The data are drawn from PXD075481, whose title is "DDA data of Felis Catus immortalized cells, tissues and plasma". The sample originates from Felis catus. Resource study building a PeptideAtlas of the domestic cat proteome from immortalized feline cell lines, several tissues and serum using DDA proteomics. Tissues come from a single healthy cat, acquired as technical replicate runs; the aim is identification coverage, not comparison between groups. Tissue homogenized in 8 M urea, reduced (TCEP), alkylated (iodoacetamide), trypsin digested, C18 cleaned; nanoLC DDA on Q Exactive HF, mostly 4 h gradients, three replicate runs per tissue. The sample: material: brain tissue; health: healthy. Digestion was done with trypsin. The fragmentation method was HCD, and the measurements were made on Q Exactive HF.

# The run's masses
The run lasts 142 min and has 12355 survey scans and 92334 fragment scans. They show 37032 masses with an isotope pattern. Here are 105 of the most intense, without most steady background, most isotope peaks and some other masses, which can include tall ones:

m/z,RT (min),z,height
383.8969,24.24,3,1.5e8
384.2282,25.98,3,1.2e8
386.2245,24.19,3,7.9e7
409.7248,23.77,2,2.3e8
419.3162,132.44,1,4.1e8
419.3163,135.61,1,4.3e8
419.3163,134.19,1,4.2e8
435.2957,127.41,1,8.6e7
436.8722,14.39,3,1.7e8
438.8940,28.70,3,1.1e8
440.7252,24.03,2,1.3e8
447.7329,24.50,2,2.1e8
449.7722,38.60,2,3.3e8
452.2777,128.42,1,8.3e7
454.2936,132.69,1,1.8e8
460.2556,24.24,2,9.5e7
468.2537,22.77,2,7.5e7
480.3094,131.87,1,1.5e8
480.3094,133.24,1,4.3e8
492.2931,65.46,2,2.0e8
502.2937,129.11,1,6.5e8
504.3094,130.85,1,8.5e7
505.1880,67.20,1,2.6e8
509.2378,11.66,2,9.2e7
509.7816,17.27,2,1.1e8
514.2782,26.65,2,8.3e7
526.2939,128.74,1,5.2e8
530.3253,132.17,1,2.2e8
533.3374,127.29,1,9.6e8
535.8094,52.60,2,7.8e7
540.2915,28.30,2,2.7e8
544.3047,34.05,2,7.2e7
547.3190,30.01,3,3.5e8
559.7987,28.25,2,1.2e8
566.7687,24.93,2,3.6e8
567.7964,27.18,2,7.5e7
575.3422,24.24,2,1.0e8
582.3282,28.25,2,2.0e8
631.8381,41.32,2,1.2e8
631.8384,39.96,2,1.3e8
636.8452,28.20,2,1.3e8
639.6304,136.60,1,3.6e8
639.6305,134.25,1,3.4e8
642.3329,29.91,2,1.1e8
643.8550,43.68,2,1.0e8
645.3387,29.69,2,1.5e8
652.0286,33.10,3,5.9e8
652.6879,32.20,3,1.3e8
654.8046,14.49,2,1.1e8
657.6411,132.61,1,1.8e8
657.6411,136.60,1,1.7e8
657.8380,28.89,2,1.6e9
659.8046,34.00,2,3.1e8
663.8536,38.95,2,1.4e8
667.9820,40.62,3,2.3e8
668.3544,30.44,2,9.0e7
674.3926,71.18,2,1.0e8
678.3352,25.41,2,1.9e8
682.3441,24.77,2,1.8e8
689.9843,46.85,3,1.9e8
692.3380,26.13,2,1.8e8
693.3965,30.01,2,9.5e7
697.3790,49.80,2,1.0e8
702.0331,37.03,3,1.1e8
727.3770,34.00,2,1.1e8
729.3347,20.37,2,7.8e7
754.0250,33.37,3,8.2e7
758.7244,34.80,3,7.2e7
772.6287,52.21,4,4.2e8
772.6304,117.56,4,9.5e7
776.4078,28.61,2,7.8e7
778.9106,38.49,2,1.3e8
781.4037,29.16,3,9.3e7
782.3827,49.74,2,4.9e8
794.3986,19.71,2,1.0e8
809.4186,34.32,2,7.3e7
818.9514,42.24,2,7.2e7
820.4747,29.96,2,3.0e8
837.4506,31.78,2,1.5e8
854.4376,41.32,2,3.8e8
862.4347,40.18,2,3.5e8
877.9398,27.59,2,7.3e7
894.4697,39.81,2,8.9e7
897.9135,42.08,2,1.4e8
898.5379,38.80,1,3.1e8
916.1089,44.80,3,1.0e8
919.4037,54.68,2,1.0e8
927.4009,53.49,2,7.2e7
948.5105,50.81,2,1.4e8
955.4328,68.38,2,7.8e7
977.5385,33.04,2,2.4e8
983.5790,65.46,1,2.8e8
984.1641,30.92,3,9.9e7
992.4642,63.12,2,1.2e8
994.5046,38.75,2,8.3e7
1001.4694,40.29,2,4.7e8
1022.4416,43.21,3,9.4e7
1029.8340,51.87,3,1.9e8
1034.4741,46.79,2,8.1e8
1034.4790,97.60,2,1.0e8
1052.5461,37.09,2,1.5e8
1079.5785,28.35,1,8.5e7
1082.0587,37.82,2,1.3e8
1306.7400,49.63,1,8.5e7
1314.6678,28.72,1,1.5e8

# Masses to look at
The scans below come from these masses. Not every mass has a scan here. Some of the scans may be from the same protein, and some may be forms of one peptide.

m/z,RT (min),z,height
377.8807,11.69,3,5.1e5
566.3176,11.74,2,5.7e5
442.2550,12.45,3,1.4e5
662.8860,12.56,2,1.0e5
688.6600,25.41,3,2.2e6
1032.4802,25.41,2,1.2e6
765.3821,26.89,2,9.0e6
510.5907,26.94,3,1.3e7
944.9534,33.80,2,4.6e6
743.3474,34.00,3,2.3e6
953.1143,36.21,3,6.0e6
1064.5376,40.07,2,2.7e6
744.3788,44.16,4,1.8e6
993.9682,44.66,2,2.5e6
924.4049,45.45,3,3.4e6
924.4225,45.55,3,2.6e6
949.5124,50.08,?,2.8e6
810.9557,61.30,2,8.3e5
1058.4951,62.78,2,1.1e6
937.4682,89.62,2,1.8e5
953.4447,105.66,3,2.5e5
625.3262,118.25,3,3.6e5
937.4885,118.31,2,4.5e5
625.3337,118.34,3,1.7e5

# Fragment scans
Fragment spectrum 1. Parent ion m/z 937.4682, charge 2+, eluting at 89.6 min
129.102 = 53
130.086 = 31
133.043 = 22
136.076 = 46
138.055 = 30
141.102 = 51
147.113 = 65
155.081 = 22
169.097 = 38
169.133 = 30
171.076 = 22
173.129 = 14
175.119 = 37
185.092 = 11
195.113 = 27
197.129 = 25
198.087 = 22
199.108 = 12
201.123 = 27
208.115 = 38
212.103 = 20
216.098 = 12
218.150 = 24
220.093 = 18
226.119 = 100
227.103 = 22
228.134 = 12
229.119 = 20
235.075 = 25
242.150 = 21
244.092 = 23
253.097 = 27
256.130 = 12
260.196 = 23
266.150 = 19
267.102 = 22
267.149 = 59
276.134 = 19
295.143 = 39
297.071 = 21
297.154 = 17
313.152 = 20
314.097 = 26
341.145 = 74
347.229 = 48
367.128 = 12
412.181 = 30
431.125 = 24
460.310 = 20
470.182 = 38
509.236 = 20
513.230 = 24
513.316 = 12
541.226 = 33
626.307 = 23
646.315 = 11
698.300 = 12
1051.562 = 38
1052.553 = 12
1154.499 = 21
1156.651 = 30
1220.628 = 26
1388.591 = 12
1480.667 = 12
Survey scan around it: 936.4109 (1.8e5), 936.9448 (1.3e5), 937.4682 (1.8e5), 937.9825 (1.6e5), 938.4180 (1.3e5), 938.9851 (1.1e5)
Top candidate: APQDEIDSAVQM[Oxidation]LLSLK
Certainty: 99%
Source protein: Tryptophan--tRNA ligase, cytoplasmic (WARS1, A0ABI7XNA1)
Peaks accounted for:
m/z 129.102: y1-H2O
m/z 130.086: y1-NH3
m/z 141.102: a2
m/z 147.113: y1
m/z 169.097: b2
m/z 260.196: y2
m/z 297.154: b3
m/z 341.145: internal PQD
m/z 347.229: y3
m/z 412.181: b4
m/z 460.310: y4
m/z 513.230: a5
m/z 541.226: b5
m/z 698.300: internal PQDEID
m/z 1156.651: y11-CH4SO

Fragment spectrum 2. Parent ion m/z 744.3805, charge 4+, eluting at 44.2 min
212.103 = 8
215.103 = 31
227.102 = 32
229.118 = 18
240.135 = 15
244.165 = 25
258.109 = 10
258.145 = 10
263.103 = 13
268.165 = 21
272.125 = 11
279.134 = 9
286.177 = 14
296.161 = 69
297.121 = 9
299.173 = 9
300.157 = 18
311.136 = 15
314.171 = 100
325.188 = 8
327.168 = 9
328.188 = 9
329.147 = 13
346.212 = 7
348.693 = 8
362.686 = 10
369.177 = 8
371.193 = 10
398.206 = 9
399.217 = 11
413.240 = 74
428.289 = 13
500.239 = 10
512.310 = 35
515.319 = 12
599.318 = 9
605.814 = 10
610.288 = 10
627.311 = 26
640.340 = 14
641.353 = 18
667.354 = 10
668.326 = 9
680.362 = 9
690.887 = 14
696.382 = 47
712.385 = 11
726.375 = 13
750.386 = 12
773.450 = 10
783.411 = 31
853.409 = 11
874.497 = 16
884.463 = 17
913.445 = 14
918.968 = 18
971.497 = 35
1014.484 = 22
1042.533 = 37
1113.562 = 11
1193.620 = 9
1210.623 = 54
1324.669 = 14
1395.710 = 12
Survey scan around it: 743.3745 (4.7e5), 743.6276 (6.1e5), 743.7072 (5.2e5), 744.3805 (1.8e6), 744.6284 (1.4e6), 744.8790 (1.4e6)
Top candidate: [Acetyl]-ATVVVEAAEPEPSGSIANPAASTSPSLSHR
Certainty: 99%
Source protein: Microtubule associated protein 1B (MAP1B, A0ABI7Y8G7)
Peaks accounted for:
m/z 212.103: internal NP
m/z 215.103: b2
m/z 227.102: internal EP
m/z 229.118: internal VE
m/z 240.135: internal PAA
m/z 258.145: internal GSI
m/z 272.125: internal EAA
m/z 286.177: a3
m/z 296.161: b3-H2O
m/z 299.173: internal IAN
m/z 300.157: internal VEA
m/z 314.171: b3
m/z 327.168: internal PAAS
m/z 328.188: internal VVE
m/z 329.147: internal PSGS
m/z 348.693: y6++
m/z 369.177: internal AAEP
m/z 371.193: internal VEAA
m/z 399.217: y3
m/z 413.240: b4
m/z 512.310: b5
m/z 599.318: y5
m/z 605.814: y12++
m/z 641.353: b6
m/z 696.382: y6
m/z 712.385: b7
m/z 884.463: y8
m/z 918.968: y19++
m/z 971.497: y9
m/z 1042.533: y10
m/z 1113.562: y11
m/z 1210.623: y12
m/z 1324.669: y13
m/z 1395.710: y14

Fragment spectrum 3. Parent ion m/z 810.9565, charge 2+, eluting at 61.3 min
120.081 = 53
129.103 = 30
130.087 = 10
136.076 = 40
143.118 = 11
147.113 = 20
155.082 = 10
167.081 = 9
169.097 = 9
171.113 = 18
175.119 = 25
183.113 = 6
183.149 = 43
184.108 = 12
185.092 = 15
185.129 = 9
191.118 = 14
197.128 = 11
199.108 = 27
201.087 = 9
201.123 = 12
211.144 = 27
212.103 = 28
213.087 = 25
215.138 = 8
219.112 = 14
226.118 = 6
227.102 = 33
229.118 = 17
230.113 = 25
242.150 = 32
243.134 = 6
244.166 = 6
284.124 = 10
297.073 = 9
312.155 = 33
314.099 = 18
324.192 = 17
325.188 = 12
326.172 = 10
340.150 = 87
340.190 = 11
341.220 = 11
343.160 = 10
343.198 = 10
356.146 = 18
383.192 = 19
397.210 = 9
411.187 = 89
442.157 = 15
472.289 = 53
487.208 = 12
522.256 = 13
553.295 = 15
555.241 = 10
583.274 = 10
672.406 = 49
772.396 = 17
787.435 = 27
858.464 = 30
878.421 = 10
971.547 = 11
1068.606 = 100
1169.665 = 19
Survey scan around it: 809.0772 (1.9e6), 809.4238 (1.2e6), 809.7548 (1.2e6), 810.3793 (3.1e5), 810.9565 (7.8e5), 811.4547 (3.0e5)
Top candidate: [Gln->pyro-Glu]-QVIQTPLADSLPISR
Certainty: 99%
Source protein: SET binding factor 1 (SBF1, A0ABI7YBL5)
Peaks accounted for:
m/z 175.119: y1
m/z 183.113: a2
m/z 324.192: b3
m/z 325.188: internal IQT-H2O
m/z 341.220: internal VIQ
m/z 343.198: internal IQT
m/z 397.210: internal PLAD
m/z 472.289: y4
m/z 553.295: b5
m/z 672.406: y6
m/z 787.435: y7
m/z 858.464: y8
m/z 971.547: y9
m/z 1068.606: y10
m/z 1169.665: y11

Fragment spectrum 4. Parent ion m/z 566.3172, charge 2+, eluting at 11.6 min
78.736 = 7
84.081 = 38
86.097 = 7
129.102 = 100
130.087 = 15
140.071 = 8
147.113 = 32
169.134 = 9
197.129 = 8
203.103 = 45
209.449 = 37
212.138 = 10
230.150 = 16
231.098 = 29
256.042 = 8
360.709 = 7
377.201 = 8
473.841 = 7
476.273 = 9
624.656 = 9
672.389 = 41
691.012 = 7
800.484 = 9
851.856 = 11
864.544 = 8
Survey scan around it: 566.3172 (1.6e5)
Top candidate: TETKPVVTEK
Certainty: 99%
Source protein: Microtubule associated protein 1B (MAP1B, A0ABI7Y8G7)
Peaks accounted for:
m/z 84.081: imm(K-NH3)
m/z 129.102: y1-H2O
m/z 130.087: y1-NH3
m/z 147.113: y1
m/z 203.103: a2
m/z 231.098: b2
m/z 377.201: y3
m/z 476.273: y4
m/z 672.389: y6
m/z 800.484: y7

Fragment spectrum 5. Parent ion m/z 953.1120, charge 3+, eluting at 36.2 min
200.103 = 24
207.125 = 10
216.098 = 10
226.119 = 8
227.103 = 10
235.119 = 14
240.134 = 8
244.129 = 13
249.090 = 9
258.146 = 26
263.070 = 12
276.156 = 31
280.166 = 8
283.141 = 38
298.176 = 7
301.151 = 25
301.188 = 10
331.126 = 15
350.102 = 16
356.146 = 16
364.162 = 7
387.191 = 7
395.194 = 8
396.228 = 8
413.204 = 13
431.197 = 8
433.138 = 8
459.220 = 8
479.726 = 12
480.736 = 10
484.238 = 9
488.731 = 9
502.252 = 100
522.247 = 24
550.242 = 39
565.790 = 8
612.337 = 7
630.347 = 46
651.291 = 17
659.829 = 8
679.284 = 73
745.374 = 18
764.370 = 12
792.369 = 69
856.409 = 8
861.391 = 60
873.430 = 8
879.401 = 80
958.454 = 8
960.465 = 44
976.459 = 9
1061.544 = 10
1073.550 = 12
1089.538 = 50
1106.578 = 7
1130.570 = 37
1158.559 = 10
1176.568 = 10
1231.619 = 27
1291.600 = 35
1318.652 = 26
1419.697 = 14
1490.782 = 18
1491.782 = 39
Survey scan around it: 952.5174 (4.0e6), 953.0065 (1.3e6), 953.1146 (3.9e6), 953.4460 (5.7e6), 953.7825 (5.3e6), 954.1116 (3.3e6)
Top candidate: [Gln->pyro-Glu]-QGFPHEISPISDM[Oxidation]TSTGLSQDKPEEK
Certainty: 99%
Source protein: Microtubule associated protein 1B (MAP1B, A0ABI7Y8G7)
Peaks accounted for:
m/z 207.125: internal PH-CO
m/z 216.098: internal SQ
m/z 227.103: internal PE
m/z 235.119: internal PH
m/z 244.129: internal DK
m/z 249.090: internal M[Oxidation]T
m/z 258.146: y2-H2O
m/z 263.070: internal DM[Oxidation]
m/z 276.156: y2
m/z 280.166: internal ISP-H2O
m/z 298.176: internal ISP
m/z 331.126: internal SQD
m/z 350.102: internal SDM[Oxidation]
m/z 356.146: internal PEE
m/z 364.162: internal PHE
m/z 387.191: y3-H2O
m/z 413.204: internal PISD
m/z 431.197: b8-H2O++
m/z 459.220: internal SQDK
m/z 479.726: b9-H2O++
m/z 480.736: y8++
m/z 484.238: y4-H2O
m/z 488.731: b9++
m/z 502.252: y4
m/z 522.247: a5
m/z 550.242: b5
m/z 565.790: y10++
m/z 612.337: y5-H2O
m/z 630.347: y5
m/z 651.291: a6
m/z 659.829: y12++
m/z 679.284: b6
m/z 745.374: y6
m/z 764.370: a7
m/z 792.369: b7
m/z 856.409: y7-NH3
m/z 861.391: b8-H2O
m/z 873.430: y7
m/z 879.401: b8
m/z 960.465: y8
m/z 976.459: b9
m/z 1061.544: a10
m/z 1073.550: y9
m/z 1089.538: b10
m/z 1130.570: y10
m/z 1158.559: b11-H2O
m/z 1176.568: b11
m/z 1231.619: y11
m/z 1291.600: b12
m/z 1318.652: y12
m/z 1419.697: y13

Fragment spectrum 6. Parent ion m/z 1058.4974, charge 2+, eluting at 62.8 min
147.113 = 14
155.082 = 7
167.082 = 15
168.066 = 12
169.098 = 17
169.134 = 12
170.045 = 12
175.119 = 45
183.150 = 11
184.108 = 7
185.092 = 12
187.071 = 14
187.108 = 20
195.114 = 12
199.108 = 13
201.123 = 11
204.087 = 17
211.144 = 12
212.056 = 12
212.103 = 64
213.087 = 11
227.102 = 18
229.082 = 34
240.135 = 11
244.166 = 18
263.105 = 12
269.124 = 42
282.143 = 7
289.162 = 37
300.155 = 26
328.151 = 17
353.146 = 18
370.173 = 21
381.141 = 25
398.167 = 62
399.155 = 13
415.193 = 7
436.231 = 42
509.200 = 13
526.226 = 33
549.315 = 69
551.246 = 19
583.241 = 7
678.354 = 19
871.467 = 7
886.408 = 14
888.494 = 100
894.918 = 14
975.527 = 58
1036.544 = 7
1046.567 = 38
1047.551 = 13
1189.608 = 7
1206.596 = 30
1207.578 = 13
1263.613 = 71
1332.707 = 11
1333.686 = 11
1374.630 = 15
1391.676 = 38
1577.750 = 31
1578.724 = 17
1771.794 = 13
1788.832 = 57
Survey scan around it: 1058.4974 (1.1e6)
Top candidate: [Acetyl]-ADVPNGEQGC[Carbamidomethyl]ASPLELFNR
Certainty: 99%
Source protein: Tryptophan--tRNA ligase, cytoplasmic (WARS1, A0ABI7XNA1)
Peaks accounted for:
m/z 167.082: internal SP-H2O
m/z 175.119: y1
m/z 183.150: internal PL-CO
m/z 184.108: internal PN-CO
m/z 185.092: internal SP
m/z 187.071: internal GE
m/z 211.144: internal PL
m/z 212.103: internal PN
m/z 229.082: b2
m/z 269.124: internal PNG
m/z 289.162: y2
m/z 300.155: a3
m/z 328.151: b3
m/z 398.167: internal PNGE
m/z 436.231: y3
m/z 526.226: internal PNGEQ
m/z 549.315: y4
m/z 678.354: y5
m/z 871.467: y7-NH3
m/z 886.408: y16-NH3++
m/z 888.494: y7
m/z 894.918: y16++
m/z 975.527: y8
m/z 1046.567: y9
m/z 1206.596: y10
m/z 1263.613: y11
m/z 1391.676: y12
m/z 1577.750: y14
m/z 1771.794: y16-NH3
m/z 1788.832: y16

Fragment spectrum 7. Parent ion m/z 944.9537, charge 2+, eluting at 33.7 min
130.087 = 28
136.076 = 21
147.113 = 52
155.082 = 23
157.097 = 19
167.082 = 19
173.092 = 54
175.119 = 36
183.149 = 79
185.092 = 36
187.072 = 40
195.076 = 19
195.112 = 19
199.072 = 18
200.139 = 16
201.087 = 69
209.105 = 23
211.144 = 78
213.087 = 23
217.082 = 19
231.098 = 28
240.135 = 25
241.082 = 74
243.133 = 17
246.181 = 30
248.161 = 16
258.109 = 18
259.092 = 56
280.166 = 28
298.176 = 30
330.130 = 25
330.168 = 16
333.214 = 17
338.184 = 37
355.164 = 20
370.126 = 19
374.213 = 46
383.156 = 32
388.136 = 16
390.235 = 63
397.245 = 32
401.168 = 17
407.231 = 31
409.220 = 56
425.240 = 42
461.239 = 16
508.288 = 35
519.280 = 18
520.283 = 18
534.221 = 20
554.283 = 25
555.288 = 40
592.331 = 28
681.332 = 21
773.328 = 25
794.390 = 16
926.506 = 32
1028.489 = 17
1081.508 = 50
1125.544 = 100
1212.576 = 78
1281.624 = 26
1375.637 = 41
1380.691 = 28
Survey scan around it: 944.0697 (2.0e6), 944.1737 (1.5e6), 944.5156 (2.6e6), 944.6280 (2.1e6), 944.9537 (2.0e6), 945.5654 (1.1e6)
Top candidate: ESSPLYSPSFSDSTSAVK
Certainty: 99%
Source protein: Microtubule associated protein 1B (MAP1B, A0ABI7Y8G7)
Peaks accounted for:
m/z 130.087: y1-NH3
m/z 136.076: imm(Y)
m/z 147.113: y1
m/z 199.072: b2-H2O
m/z 217.082: b2
m/z 246.181: y2
m/z 280.166: internal SPL-H2O
m/z 298.176: internal SPL
m/z 383.156: b4-H2O
m/z 401.168: b4
m/z 461.239: internal SPLY
m/z 534.221: internal PSFSD
m/z 592.331: y6
m/z 794.390: y8
m/z 1028.489: y10
m/z 1125.544: y11
m/z 1212.576: y12
m/z 1375.637: y13

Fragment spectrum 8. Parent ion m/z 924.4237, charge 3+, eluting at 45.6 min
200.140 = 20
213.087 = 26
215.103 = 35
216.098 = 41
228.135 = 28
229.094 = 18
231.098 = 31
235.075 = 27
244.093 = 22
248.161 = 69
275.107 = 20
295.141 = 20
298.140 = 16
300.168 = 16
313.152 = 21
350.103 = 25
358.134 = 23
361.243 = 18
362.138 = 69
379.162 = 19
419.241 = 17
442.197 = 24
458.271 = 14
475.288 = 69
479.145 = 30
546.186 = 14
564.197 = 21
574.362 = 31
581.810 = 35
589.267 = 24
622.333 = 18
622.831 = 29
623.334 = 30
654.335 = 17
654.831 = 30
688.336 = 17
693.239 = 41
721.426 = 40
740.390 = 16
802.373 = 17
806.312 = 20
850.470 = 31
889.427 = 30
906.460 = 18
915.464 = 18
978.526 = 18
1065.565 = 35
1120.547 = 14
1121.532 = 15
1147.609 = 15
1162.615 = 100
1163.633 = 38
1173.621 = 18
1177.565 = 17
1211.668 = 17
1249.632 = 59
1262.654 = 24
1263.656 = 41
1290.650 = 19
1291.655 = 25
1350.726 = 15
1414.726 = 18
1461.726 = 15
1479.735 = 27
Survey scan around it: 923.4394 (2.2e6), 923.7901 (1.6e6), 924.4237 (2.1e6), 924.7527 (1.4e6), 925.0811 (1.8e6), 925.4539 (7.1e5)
Top candidate: DVM[Oxidation]SDEINNEETESPSQEFVNITK
Certainty: 99%
Source protein: Microtubule associated protein 1B (MAP1B, A0ABI7Y8G7)
Peaks accounted for:
m/z 200.140: internal IN-CO
m/z 213.087: internal ET-H2O
m/z 215.103: b2
m/z 216.098: internal SQ
m/z 228.135: internal IN
m/z 229.094: internal NN
m/z 231.098: internal ET
m/z 235.075: internal M[Oxidation]S
m/z 244.093: internal NE
m/z 248.161: y2
m/z 295.141: internal PSQ-H2O
m/z 298.140: b3-CH4SO
m/z 313.152: internal PSQ
m/z 350.103: internal M[Oxidation]SD
m/z 358.134: internal NNE
m/z 361.243: y3
m/z 362.138: b3
m/z 442.197: internal PSQE
m/z 475.288: y4
m/z 479.145: internal M[Oxidation]SDE
m/z 546.186: b5-H2O
m/z 564.197: b5
m/z 574.362: y5
m/z 581.810: y10++
m/z 589.267: internal PSQEF
m/z 688.336: internal PSQEFV
m/z 693.239: b6
m/z 721.426: y6
m/z 850.470: y7
m/z 978.526: y8
m/z 1065.565: y9
m/z 1162.615: y10
m/z 1249.632: y11
m/z 1461.726: y13-H2O
m/z 1479.735: y13

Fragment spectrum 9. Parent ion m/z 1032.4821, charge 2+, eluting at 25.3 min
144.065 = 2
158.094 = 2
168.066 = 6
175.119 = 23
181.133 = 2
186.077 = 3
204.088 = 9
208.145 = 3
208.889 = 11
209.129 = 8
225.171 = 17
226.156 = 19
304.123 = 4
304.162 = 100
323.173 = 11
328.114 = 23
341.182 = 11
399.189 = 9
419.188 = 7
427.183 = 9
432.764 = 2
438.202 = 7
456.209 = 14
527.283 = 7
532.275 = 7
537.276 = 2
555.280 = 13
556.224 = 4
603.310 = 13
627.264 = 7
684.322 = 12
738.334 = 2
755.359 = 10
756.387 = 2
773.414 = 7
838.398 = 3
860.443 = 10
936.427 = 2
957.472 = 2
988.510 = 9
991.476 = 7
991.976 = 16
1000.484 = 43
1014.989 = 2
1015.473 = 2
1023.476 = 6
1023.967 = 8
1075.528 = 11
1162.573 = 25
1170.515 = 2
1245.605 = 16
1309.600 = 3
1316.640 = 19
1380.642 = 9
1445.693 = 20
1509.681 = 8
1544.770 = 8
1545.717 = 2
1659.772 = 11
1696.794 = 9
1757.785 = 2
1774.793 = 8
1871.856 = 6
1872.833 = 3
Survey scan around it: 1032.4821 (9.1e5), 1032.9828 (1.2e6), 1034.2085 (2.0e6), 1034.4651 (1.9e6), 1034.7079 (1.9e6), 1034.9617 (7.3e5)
Top candidate: KPDDVEAM[Oxidation]SSQSGLALDER
Certainty: 99%
Source protein: Microtubule associated protein 1B (MAP1B, A0ABI7Y8G7)
Peaks accounted for:
m/z 158.094: y1-NH3
m/z 175.119: y1
m/z 208.145: b2-H2O
m/z 209.129: b2-NH3
m/z 226.156: b2
m/z 304.162: y2
m/z 323.173: b3-H2O
m/z 328.114: internal PDD
m/z 341.182: b3
m/z 419.188: y3
m/z 427.183: internal PDDV
m/z 438.202: b4-H2O
m/z 456.209: b4
m/z 527.283: a5
m/z 532.275: y4
m/z 537.276: b5-H2O
m/z 555.280: b5
m/z 556.224: internal PDDVE
m/z 603.310: y5
m/z 627.264: internal PDDVEA
m/z 684.322: b6
m/z 738.334: b7-NH3
m/z 755.359: b7
m/z 756.387: y7-NH3
m/z 773.414: y7
m/z 838.398: b8-CH4SO
m/z 860.443: y8
m/z 936.427: b18-H2O++
m/z 988.510: y9
m/z 1000.484: precursor-CH4SO++
m/z 1023.476: precursor-H2O++
m/z 1023.967: precursor-NH3++
m/z 1075.528: y10
m/z 1162.573: y11
m/z 1245.605: y12-CH4SO
m/z 1309.600: y12
m/z 1316.640: y13-CH4SO
m/z 1380.642: y13
m/z 1445.693: y14-CH4SO
m/z 1509.681: y14
m/z 1696.794: b17-CH4SO
m/z 1871.856: b18-H2O
m/z 1872.833: b18-NH3

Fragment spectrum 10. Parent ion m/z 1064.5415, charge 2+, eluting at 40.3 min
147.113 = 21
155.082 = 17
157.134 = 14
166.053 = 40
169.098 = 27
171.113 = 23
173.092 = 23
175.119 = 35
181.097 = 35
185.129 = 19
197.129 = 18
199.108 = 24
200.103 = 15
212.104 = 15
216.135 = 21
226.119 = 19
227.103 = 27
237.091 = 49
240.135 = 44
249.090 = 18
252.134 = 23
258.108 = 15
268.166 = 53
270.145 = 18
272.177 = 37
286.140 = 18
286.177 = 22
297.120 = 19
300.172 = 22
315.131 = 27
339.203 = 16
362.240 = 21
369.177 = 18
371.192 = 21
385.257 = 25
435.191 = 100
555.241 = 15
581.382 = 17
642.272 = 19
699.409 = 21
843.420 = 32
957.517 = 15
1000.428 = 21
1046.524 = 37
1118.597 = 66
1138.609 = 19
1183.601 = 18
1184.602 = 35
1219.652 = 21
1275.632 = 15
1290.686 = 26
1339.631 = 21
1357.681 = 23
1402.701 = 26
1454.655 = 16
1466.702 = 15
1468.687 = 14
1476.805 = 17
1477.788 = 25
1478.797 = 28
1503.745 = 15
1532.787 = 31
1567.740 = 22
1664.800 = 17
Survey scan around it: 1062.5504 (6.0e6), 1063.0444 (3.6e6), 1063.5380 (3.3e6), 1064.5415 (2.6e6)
Top candidate: YATM[Oxidation]INQATPYNYPVPLR
Certainty: 90%
Source protein: NADH dehydrogenase [ubiquinone] 1 alpha subcomplex subunit 3 (NDUFA3, A0ABI8ANV2)
Peaks accounted for:
m/z 175.119: y1
m/z 385.257: y3
m/z 581.382: y5
m/z 1118.597: y9
m/z 1219.652: y10
m/z 1290.686: y11
m/z 1532.787: y13

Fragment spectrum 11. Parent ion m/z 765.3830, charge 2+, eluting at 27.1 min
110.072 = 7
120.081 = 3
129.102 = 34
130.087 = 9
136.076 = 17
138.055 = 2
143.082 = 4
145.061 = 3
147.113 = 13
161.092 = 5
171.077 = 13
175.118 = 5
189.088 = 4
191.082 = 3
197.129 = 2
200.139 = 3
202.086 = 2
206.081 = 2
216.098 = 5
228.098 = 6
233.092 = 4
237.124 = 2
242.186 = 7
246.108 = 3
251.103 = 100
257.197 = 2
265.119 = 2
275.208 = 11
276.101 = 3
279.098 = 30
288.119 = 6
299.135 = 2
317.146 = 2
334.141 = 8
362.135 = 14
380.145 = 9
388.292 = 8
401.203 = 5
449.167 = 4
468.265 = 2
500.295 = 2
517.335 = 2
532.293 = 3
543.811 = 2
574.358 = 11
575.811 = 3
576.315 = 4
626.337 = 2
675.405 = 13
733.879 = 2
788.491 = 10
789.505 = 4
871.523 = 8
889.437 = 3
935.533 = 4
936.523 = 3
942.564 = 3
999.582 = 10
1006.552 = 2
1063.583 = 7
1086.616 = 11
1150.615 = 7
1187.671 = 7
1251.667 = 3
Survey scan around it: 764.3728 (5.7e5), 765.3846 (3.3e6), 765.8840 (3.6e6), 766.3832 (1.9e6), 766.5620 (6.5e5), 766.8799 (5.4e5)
Top candidate: DYTSGAM[Oxidation]LTGELKK
Certainty: 99%
Source protein: Tryptophan--tRNA ligase, cytoplasmic (WARS1, A0ABI7XNA1)
Peaks accounted for:
m/z 129.102: y1-H2O
m/z 130.087: y1-NH3
m/z 136.076: imm(Y)
m/z 145.061: internal SG
m/z 147.113: y1
m/z 161.092: internal TS-CO
m/z 171.077: internal TS-H2O
m/z 189.088: internal TS
m/z 216.098: internal SGA
m/z 228.098: internal TSG-H2O
m/z 237.124: internal YT-CO
m/z 242.186: internal LK
m/z 246.108: internal TSG
m/z 251.103: a2
m/z 257.197: y2-H2O
m/z 265.119: internal YT
m/z 275.208: y2
m/z 276.101: internal GAM[Oxidation]
m/z 279.098: b2
m/z 288.119: internal TGE
m/z 317.146: internal TSGA
m/z 362.135: b3-H2O
m/z 380.145: b3
m/z 388.292: y3
m/z 401.203: internal LTGE
m/z 449.167: b4-H2O
m/z 468.265: y8++
m/z 500.295: y10-CH4SO++
m/z 517.335: y4
m/z 532.293: y10++
m/z 543.811: y11-CH4SO++
m/z 574.358: y5
m/z 575.811: y11++
m/z 576.315: y11++ M+1
m/z 626.337: y12++
m/z 675.405: y6
m/z 788.491: y7
m/z 871.523: y8-CH4SO
m/z 942.564: y9-CH4SO
m/z 999.582: y10-CH4SO
m/z 1006.552: y9
m/z 1063.583: y10
m/z 1086.616: y11-CH4SO
m/z 1150.615: y11
m/z 1187.671: y12-CH4SO
m/z 1251.667: y12

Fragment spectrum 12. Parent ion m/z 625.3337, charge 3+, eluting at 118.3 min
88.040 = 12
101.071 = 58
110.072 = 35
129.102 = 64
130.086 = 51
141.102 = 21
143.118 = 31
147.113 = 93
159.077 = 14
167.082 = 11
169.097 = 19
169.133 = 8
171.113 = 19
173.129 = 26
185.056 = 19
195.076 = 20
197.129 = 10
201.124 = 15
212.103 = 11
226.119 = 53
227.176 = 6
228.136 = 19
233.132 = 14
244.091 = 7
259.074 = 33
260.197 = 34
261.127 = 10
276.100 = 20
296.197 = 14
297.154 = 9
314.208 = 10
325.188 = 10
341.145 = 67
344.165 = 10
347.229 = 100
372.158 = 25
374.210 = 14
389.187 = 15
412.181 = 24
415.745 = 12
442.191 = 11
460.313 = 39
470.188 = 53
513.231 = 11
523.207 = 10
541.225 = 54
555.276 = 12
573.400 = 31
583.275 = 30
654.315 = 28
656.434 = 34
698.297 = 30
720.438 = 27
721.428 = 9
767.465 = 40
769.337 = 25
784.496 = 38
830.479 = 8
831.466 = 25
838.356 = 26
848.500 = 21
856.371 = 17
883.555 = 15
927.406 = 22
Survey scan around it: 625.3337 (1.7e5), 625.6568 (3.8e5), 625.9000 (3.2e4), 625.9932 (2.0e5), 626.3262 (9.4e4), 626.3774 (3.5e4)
The same neutral mass as scan 1, in a different charge state, but 29 min later. The peaks in common include that scan's b2, b3, b4, b5, y1, y2, y3 and y4.
Top candidate: APQDEIDSAVQM[Oxidation]LLSLK
Certainty: 99%
Source protein: Tryptophan--tRNA ligase, cytoplasmic (WARS1, A0ABI7XNA1)
Peaks accounted for:
m/z 88.040: imm(D)
m/z 101.071: imm(Q)
m/z 129.102: y1-H2O
m/z 130.086: y1-NH3
m/z 141.102: a2
m/z 143.118: internal AV-CO
m/z 147.113: y1
m/z 159.077: internal SA
m/z 169.097: b2
m/z 171.113: internal AV
m/z 173.129: internal LS-CO
m/z 201.124: internal LS
m/z 226.119: internal PQ
m/z 227.176: internal LL
m/z 228.136: internal VQ
m/z 233.132: internal M[Oxidation]L-CO
m/z 244.091: internal QD
m/z 260.197: y2
m/z 261.127: internal M[Oxidation]L
m/z 276.100: internal QM[Oxidation]
m/z 296.197: internal LLS-H2O
m/z 297.154: b3
m/z 314.208: internal LLS
m/z 341.145: internal PQD
m/z 347.229: y3
m/z 374.210: internal M[Oxidation]LL
m/z 389.187: internal QM[Oxidation]L
m/z 412.181: b4
m/z 415.745: y7-H2O++
m/z 460.313: y4
m/z 470.188: internal PQDE
m/z 513.231: a5
m/z 541.225: b5
m/z 573.400: y5
m/z 583.275: internal PQDEI
m/z 654.315: b6
m/z 656.434: y6-CH4SO
m/z 698.297: internal PQDEID
m/z 720.438: y6
m/z 769.337: b7
m/z 784.496: y7-CH4SO
m/z 830.479: y7-H2O
m/z 831.466: y7-NH3
m/z 838.356: b8-H2O
m/z 848.500: y7
m/z 856.371: b8
m/z 927.406: b9

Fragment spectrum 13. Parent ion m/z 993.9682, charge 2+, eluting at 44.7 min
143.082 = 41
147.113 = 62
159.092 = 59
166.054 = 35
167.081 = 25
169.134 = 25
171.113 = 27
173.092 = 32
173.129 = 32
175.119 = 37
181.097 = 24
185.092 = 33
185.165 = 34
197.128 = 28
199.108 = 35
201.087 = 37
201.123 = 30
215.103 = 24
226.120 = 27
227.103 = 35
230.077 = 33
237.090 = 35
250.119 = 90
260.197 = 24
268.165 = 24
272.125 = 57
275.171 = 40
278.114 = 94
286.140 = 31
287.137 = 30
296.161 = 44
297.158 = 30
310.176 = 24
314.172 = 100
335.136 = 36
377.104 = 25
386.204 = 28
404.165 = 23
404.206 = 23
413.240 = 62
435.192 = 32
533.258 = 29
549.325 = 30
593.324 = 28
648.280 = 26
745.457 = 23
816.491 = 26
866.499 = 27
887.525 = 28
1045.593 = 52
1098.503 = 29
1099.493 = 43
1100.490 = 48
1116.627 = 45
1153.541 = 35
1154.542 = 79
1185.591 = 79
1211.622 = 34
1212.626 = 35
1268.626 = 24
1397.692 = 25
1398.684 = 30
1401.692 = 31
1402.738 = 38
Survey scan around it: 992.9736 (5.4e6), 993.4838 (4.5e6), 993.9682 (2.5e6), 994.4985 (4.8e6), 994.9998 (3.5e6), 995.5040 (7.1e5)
Top candidate: AAEASGVEDQYGFLTTSIK
Certainty: 90%
Source protein: Microtubule associated protein 1B (MAP1B, A0ABI7Y8G7)
Peaks accounted for:
m/z 143.082: b2
m/z 147.113: y1
m/z 260.197: y2
m/z 272.125: b3
m/z 549.325: y5
m/z 866.499: y8
m/z 1401.692: y12

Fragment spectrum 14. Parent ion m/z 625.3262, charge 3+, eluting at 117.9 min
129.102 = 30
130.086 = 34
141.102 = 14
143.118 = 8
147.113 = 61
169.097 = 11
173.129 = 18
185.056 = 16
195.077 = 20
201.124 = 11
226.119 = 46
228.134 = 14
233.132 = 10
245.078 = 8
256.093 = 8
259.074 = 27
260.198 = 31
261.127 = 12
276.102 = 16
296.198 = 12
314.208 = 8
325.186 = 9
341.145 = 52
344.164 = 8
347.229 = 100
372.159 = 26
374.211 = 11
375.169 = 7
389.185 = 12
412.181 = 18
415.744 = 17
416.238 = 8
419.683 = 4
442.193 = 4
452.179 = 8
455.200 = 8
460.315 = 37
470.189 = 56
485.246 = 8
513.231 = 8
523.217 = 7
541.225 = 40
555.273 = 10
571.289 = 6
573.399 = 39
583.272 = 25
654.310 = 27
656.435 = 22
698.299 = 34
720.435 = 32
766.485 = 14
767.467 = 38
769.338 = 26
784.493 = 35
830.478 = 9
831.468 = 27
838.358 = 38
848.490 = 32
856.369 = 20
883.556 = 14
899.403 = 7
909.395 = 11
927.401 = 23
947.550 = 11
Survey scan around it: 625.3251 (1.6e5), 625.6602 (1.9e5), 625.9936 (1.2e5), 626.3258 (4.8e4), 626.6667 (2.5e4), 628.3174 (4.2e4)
Same precursor as scan 12 and at about the same time. Shared peaks include that scan's b9, y1, y2, y3, y4, y5, y6 and y7.
Top candidate: APQDEIDSAVQM[Oxidation]LLSLK
Certainty: 99%
Source protein: Tryptophan--tRNA ligase, cytoplasmic (WARS1, A0ABI7XNA1)
Peaks accounted for:
m/z 129.102: y1-H2O
m/z 130.086: y1-NH3
m/z 141.102: a2
m/z 147.113: y1
m/z 169.097: b2
m/z 173.129: internal LS-CO
m/z 201.124: internal LS
m/z 226.119: internal PQ
m/z 228.134: internal VQ
m/z 233.132: internal M[Oxidation]L-CO
m/z 245.078: internal DE
m/z 260.198: y2
m/z 261.127: internal M[Oxidation]L
m/z 276.102: internal QM[Oxidation]
m/z 296.198: internal LLS-H2O
m/z 314.208: internal LLS
m/z 341.145: internal PQD
m/z 347.229: y3
m/z 374.211: internal M[Oxidation]LL
m/z 375.169: internal VQM[Oxidation]
m/z 389.185: internal QM[Oxidation]L
m/z 412.181: b4
m/z 415.744: y7-H2O++
m/z 416.238: y7-NH3++
m/z 460.315: y4
m/z 470.189: internal PQDE
m/z 513.231: a5
m/z 523.217: b5-H2O
m/z 541.225: b5
m/z 573.399: y5
m/z 583.272: internal PQDEI
m/z 654.310: b6
m/z 656.435: y6-CH4SO
m/z 698.299: internal PQDEID
m/z 720.435: y6
m/z 769.338: b7
m/z 784.493: y7-CH4SO
m/z 830.478: y7-H2O
m/z 831.468: y7-NH3
m/z 838.358: b8-H2O
m/z 848.490: y7
m/z 856.369: b8
m/z 883.556: y8-CH4SO
m/z 909.395: b9-H2O
m/z 927.401: b9

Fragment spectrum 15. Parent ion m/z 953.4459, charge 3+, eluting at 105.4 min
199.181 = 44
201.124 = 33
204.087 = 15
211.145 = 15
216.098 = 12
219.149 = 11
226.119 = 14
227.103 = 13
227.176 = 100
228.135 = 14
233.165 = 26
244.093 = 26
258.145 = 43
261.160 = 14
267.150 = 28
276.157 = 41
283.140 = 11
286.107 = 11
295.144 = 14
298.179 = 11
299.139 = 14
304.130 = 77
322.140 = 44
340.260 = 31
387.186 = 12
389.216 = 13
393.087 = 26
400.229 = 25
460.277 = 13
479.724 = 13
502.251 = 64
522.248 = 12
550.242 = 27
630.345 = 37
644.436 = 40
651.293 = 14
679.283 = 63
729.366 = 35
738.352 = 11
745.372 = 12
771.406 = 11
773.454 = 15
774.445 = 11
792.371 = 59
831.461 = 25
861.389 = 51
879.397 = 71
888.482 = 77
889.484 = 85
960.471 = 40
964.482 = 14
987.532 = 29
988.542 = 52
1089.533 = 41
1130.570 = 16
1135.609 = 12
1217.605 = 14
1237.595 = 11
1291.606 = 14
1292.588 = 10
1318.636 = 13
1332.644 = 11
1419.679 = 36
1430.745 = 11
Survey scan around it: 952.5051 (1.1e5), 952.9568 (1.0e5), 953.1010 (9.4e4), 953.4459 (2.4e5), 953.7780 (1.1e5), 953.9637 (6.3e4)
Compared with scan 5, this peptide measures about 1.00 Da heavier. Shared peaks include scan 5's y2, y4, y5, y6, y8, y10, y12 and y13.
Top candidate: QGFPHEISPISDMTSTGLSQDKPEEK
Certainty: 90%
Source protein: Microtubule associated protein 1B (MAP1B, A0ABI7Y8G7)
Peaks accounted for:
m/z 258.145: y2-H2O
m/z 276.157: y2
m/z 387.186: y3-H2O
m/z 502.251: y4
m/z 550.242: b5-NH3
m/z 630.345: y5
m/z 679.283: b6-NH3
m/z 745.372: y6
m/z 792.371: b7-NH3
m/z 879.397: b8-NH3
m/z 960.471: y8
m/z 1089.533: b10-NH3
m/z 1130.570: y10
m/z 1291.606: b12-NH3
m/z 1318.636: y12
m/z 1419.679: y13

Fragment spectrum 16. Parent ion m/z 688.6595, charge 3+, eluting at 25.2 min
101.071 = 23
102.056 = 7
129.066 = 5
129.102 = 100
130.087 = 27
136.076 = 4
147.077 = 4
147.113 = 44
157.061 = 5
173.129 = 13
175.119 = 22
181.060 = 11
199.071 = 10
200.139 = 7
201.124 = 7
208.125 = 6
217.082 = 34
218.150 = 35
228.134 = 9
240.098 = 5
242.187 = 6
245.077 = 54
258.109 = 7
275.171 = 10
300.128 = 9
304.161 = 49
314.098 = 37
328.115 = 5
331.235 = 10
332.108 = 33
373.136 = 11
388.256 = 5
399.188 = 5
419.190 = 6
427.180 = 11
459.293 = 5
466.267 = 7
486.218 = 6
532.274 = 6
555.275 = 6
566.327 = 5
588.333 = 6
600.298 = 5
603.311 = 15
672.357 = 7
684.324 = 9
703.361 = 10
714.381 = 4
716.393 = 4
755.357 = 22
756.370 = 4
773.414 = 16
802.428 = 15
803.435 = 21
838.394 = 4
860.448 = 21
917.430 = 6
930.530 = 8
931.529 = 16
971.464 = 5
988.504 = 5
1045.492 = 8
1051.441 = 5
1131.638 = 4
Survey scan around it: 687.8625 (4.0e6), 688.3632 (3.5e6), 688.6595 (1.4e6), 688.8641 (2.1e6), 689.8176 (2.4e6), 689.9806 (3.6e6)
The same neutral mass as scan 9, at another charge and at about the same time. Recurring here: that scan's y1, y2, y3, y4, y5, y7, y8 and y9.
Top candidate: KPDDVEAM[Oxidation]SSQSGLALDER
Certainty: 99%
Source protein: Microtubule associated protein 1B (MAP1B, A0ABI7Y8G7)
Peaks accounted for:
m/z 101.071: imm(Q)
m/z 102.056: imm(E)
m/z 175.119: y1
m/z 304.161: y2
m/z 328.115: internal PDD
m/z 419.190: y3
m/z 427.180: internal PDDV
m/z 486.218: b9-H2O++
m/z 532.274: y4
m/z 555.275: b5
m/z 603.311: y5
m/z 684.324: b6
m/z 716.393: y6
m/z 755.357: b7
m/z 773.414: y7
m/z 838.394: b8-CH4SO
m/z 860.448: y8
m/z 988.504: y9
Further peaks fit a co-eluting peptide: DESLKVDEQLAK (2+), giving y1 147.113, y2 218.150, b2 245.077, y3 331.235, b3 332.108, y4 459.293, y5 588.333, b6 672.357, y6 703.361, y7 802.428, y8 930.530

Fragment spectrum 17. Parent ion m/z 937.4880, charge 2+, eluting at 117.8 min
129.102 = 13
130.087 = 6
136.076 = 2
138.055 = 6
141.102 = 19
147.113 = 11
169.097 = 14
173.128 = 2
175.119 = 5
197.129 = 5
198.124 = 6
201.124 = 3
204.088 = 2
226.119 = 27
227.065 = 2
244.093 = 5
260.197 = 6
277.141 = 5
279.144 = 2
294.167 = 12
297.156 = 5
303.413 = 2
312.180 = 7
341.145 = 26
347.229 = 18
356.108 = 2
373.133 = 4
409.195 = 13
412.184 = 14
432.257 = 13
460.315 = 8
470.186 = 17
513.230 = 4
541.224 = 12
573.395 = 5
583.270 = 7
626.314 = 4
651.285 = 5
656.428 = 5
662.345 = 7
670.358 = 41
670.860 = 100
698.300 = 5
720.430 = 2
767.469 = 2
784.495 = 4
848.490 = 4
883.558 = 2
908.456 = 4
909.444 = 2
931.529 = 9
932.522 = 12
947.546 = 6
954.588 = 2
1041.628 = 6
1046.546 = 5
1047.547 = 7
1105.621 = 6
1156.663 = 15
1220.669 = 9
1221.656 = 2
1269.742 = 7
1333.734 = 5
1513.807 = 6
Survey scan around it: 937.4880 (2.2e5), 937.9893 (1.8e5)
Same neutral mass as scan 14, at another charge and at about the same time. Recurring here: that scan's b5, y1, y2, y3, y4, y5, y6 and y7.
Top candidate: APQDEIDSAVQM[Oxidation]LLSLK
Certainty: 99%
Source protein: Tryptophan--tRNA ligase, cytoplasmic (WARS1, A0ABI7XNA1)
Peaks accounted for:
m/z 129.102: y1-H2O
m/z 130.087: y1-NH3
m/z 141.102: a2
m/z 147.113: y1
m/z 169.097: b2
m/z 260.197: y2
m/z 279.144: b3-H2O
m/z 297.156: b3
m/z 341.145: internal PQD
m/z 347.229: y3
m/z 373.133: internal QDE
m/z 412.184: b4
m/z 460.315: y4
m/z 470.186: internal PQDE
m/z 513.230: a5
m/z 541.224: b5
m/z 573.395: y5
m/z 583.270: internal PQDEI
m/z 698.300: internal PQDEID
m/z 720.430: y6
m/z 784.495: y7-CH4SO
m/z 848.490: y7
m/z 883.558: y8-CH4SO
m/z 947.546: y8
m/z 1041.628: y10-CH4SO
m/z 1105.621: y10
m/z 1156.663: y11-CH4SO
m/z 1220.669: y11
m/z 1269.742: y12-CH4SO
m/z 1333.734: y12
m/z 1513.807: y14-CH4SO

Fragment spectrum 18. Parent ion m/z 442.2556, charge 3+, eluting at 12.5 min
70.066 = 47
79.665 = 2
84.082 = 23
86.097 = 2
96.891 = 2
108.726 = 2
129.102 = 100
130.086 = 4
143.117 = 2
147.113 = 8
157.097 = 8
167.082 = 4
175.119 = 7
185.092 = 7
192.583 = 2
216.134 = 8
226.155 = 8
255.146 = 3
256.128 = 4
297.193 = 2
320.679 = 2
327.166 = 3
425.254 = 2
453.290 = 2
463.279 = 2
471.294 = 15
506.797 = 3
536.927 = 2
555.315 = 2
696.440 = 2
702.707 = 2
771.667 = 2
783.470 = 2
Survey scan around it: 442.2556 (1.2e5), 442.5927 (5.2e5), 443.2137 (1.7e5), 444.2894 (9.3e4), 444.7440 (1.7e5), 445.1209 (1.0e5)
Top candidate: SKPSAASPKPGGLK
Certainty: 99%
Source protein: Microtubule associated protein 1B (MAP1B, A0ABI7Y8G7)
Peaks accounted for:
m/z 70.066: imm(P)
m/z 84.082: imm(K-NH3)
m/z 86.097: imm(L/I)
m/z 129.102: y1-H2O
m/z 130.086: y1-NH3
m/z 147.113: y1
m/z 157.097: b3++
m/z 216.134: b2
m/z 256.128: internal PSA
m/z 327.166: internal PSAA
m/z 463.279: y10++
m/z 471.294: y5
m/z 506.797: y11++
m/z 555.315: y12++
m/z 696.440: y7
m/z 783.470: y8

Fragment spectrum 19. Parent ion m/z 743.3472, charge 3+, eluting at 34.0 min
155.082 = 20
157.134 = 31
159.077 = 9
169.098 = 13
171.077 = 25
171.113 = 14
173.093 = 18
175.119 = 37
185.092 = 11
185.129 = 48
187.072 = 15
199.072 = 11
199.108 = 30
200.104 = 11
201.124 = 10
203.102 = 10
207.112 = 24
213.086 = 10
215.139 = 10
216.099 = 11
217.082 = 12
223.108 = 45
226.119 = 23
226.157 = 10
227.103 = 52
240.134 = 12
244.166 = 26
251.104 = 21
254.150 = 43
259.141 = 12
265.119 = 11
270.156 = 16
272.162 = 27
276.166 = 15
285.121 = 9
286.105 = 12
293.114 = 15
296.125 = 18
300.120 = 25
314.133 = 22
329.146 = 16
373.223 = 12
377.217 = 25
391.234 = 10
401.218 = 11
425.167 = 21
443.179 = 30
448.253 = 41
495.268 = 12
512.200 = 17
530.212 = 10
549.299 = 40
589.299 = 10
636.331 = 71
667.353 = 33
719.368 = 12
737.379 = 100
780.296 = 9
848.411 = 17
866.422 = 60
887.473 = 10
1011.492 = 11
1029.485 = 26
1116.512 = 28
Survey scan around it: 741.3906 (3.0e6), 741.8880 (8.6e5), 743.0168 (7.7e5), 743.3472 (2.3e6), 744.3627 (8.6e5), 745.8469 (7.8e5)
Top candidate: IASFPESESYSYETSTATTR via the M+1 peak
Certainty: 99%
Source protein: Microtubule associated protein 1B (MAP1B, A0ABI7Y8G7)
Peaks accounted for:
m/z 155.082: internal TA-H2O
m/z 157.134: a2
m/z 159.077: internal AS
m/z 173.093: internal TA
m/z 175.119: y1
m/z 185.092: internal TT-H2O
m/z 185.129: b2
m/z 199.072: internal ES-H2O
m/z 199.108: internal PE-CO
m/z 203.102: internal TT
m/z 217.082: internal ES
m/z 223.108: internal SY-CO
m/z 227.103: internal PE
m/z 244.166: a3
m/z 251.104: internal SY
m/z 254.150: b3-H2O
m/z 259.141: y2-NH3
m/z 265.119: internal YE-CO
m/z 272.162: b3
m/z 276.166: y2
m/z 293.114: internal YE
m/z 296.125: internal PES-H2O
m/z 314.133: internal PES
m/z 377.217: y3
m/z 401.218: b4-H2O
m/z 443.179: internal PESE
m/z 448.253: y4
m/z 530.212: internal PESES
m/z 549.299: y5
m/z 636.331: y6
m/z 719.368: y7-H2O
m/z 737.379: y7
m/z 848.411: y8-H2O
m/z 866.422: y8
m/z 1029.485: y9
m/z 1116.512: y10

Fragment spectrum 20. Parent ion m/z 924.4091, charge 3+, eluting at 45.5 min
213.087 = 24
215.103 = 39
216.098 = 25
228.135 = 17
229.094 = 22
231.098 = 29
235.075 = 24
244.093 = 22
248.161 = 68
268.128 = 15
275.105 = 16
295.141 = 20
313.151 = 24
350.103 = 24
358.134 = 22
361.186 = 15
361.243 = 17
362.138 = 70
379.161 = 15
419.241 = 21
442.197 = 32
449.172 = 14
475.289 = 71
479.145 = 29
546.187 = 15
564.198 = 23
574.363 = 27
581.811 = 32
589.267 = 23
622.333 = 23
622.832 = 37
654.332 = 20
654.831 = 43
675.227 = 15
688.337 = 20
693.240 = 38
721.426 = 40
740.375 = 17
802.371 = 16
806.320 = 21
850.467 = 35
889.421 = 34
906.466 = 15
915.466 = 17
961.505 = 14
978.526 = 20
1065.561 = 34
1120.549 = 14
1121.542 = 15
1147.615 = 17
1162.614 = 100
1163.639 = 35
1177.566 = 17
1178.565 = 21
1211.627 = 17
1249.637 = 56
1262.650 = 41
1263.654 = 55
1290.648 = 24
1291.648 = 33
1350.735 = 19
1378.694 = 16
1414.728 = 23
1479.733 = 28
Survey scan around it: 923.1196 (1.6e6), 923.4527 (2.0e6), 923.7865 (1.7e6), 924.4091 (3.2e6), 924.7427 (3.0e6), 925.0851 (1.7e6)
Same precursor as scan 8 and at about the same time. Recurring here: scan 8's y6, y7, y8, y9, y10, y10++, y11 and y13.
Top candidate: DVM[Oxidation]SDEINNEETESPSQEFVNITK
Certainty: 99%
Source protein: Microtubule associated protein 1B (MAP1B, A0ABI7Y8G7)
Peaks accounted for:
m/z 213.087: internal ET-H2O
m/z 215.103: b2
m/z 216.098: internal SQ
m/z 228.135: internal IN
m/z 229.094: internal NN
m/z 231.098: internal ET
m/z 235.075: internal M[Oxidation]S
m/z 244.093: internal NE
m/z 248.161: y2
m/z 295.141: internal PSQ-H2O
m/z 313.151: internal PSQ
m/z 350.103: internal M[Oxidation]SD
m/z 358.134: internal NNE
m/z 361.186: internal FVN
m/z 361.243: y3
m/z 362.138: b3
m/z 442.197: internal PSQE
m/z 449.172: b4
m/z 475.289: y4
m/z 479.145: internal M[Oxidation]SDE
m/z 546.187: b5-H2O
m/z 564.198: b5
m/z 574.363: y5
m/z 581.811: y10++
m/z 675.227: b6-H2O
m/z 693.240: b6
m/z 721.426: y6
m/z 740.375: y13++
m/z 806.320: b7
m/z 850.467: y7
m/z 961.505: y8-NH3
m/z 978.526: y8
m/z 1065.561: y9
m/z 1162.614: y10
m/z 1249.637: y11
m/z 1378.694: y12
m/z 1479.733: y13

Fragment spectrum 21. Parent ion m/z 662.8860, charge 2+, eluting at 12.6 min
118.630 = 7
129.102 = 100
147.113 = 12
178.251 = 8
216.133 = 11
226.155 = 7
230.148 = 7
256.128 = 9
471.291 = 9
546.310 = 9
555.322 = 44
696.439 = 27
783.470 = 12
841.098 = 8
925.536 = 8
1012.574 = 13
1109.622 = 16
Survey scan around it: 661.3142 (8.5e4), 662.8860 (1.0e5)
Same neutral mass as scan 18, at another charge and at about the same time. Recurring here: that scan's b2, y1, y5, y7, y8 and y12++.
Top candidate: SKPSAASPKPGGLK
Certainty: 99%
Source protein: Microtubule associated protein 1B (MAP1B, A0ABI7Y8G7)
Peaks accounted for:
m/z 129.102: y1-H2O
m/z 147.113: y1
m/z 216.133: b2
m/z 226.155: internal KP
m/z 256.128: internal PSA
m/z 471.291: y5
m/z 546.310: y12-H2O++
m/z 555.322: y12++
m/z 696.439: y7
m/z 783.470: y8
m/z 925.536: y10
m/z 1012.574: y11
m/z 1109.622: y12

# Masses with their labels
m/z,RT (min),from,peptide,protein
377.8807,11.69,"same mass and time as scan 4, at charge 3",TETKPVVTEK,MAP1B
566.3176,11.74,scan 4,TETKPVVTEK,MAP1B
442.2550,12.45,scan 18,SKPSAASPKPGGLK,MAP1B
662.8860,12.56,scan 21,SKPSAASPKPGGLK,MAP1B
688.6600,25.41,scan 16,KPDDVEAM[Oxidation]SSQSGLALDER,MAP1B
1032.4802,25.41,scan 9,KPDDVEAM[Oxidation]SSQSGLALDER,MAP1B
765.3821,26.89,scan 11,DYTSGAM[Oxidation]LTGELKK,WARS1
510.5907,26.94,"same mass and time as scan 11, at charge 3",DYTSGAM[Oxidation]LTGELKK,WARS1
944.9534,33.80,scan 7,ESSPLYSPSFSDSTSAVK,MAP1B
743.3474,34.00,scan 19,IASFPESESYSYETSTATTR via the M+1 peak,MAP1B
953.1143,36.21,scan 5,[Gln->pyro-Glu]-QGFPHEISPISDM[Oxidation]TSTGLSQDKPEEK,MAP1B
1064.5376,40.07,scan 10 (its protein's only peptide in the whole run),YATM[Oxidation]INQATPYNYPVPLR,NDUFA3 (rests on one peptide)
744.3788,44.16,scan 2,[Acetyl]-ATVVVEAAEPEPSGSIANPAASTSPSLSHR,MAP1B
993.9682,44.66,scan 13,AAEASGVEDQYGFLTTSIK,MAP1B
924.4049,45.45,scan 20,DVM[Oxidation]SDEINNEETESPSQEFVNITK,MAP1B
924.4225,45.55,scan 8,DVM[Oxidation]SDEINNEETESPSQEFVNITK,MAP1B
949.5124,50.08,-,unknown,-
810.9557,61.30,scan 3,[Gln->pyro-Glu]-QVIQTPLADSLPISR,SBF1
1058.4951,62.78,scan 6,[Acetyl]-ADVPNGEQGC[Carbamidomethyl]ASPLELFNR,WARS1
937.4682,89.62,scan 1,APQDEIDSAVQM[Oxidation]LLSLK,WARS1
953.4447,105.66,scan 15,QGFPHEISPISDMTSTGLSQDKPEEK,MAP1B
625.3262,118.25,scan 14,APQDEIDSAVQM[Oxidation]LLSLK,WARS1
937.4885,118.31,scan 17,APQDEIDSAVQM[Oxidation]LLSLK,WARS1
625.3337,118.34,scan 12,APQDEIDSAVQM[Oxidation]LLSLK,WARS1

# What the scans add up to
- Scans 1, 6, 11, 12, 14 and 17: 3 peptides of Tryptophan--tRNA ligase, cytoplasmic (WARS1, A0ABI7XNA1). These scans cover residues 2-20, 36-52 and 424-437 of its 476 residues.
- Scans 2, 4, 5, 7, 8, 9, 13, 15, 16, 18, 19, 20 and 21: 9 peptides of Microtubule associated protein 1B (MAP1B, A0ABI7Y8G7). These scans cover residues 2-31, 596-605, 1052-1070, 1141-1164, 1438-1463, 1479-1497, 1793-1810, 2017-2036 and 2268-2281 of its 2471 residues.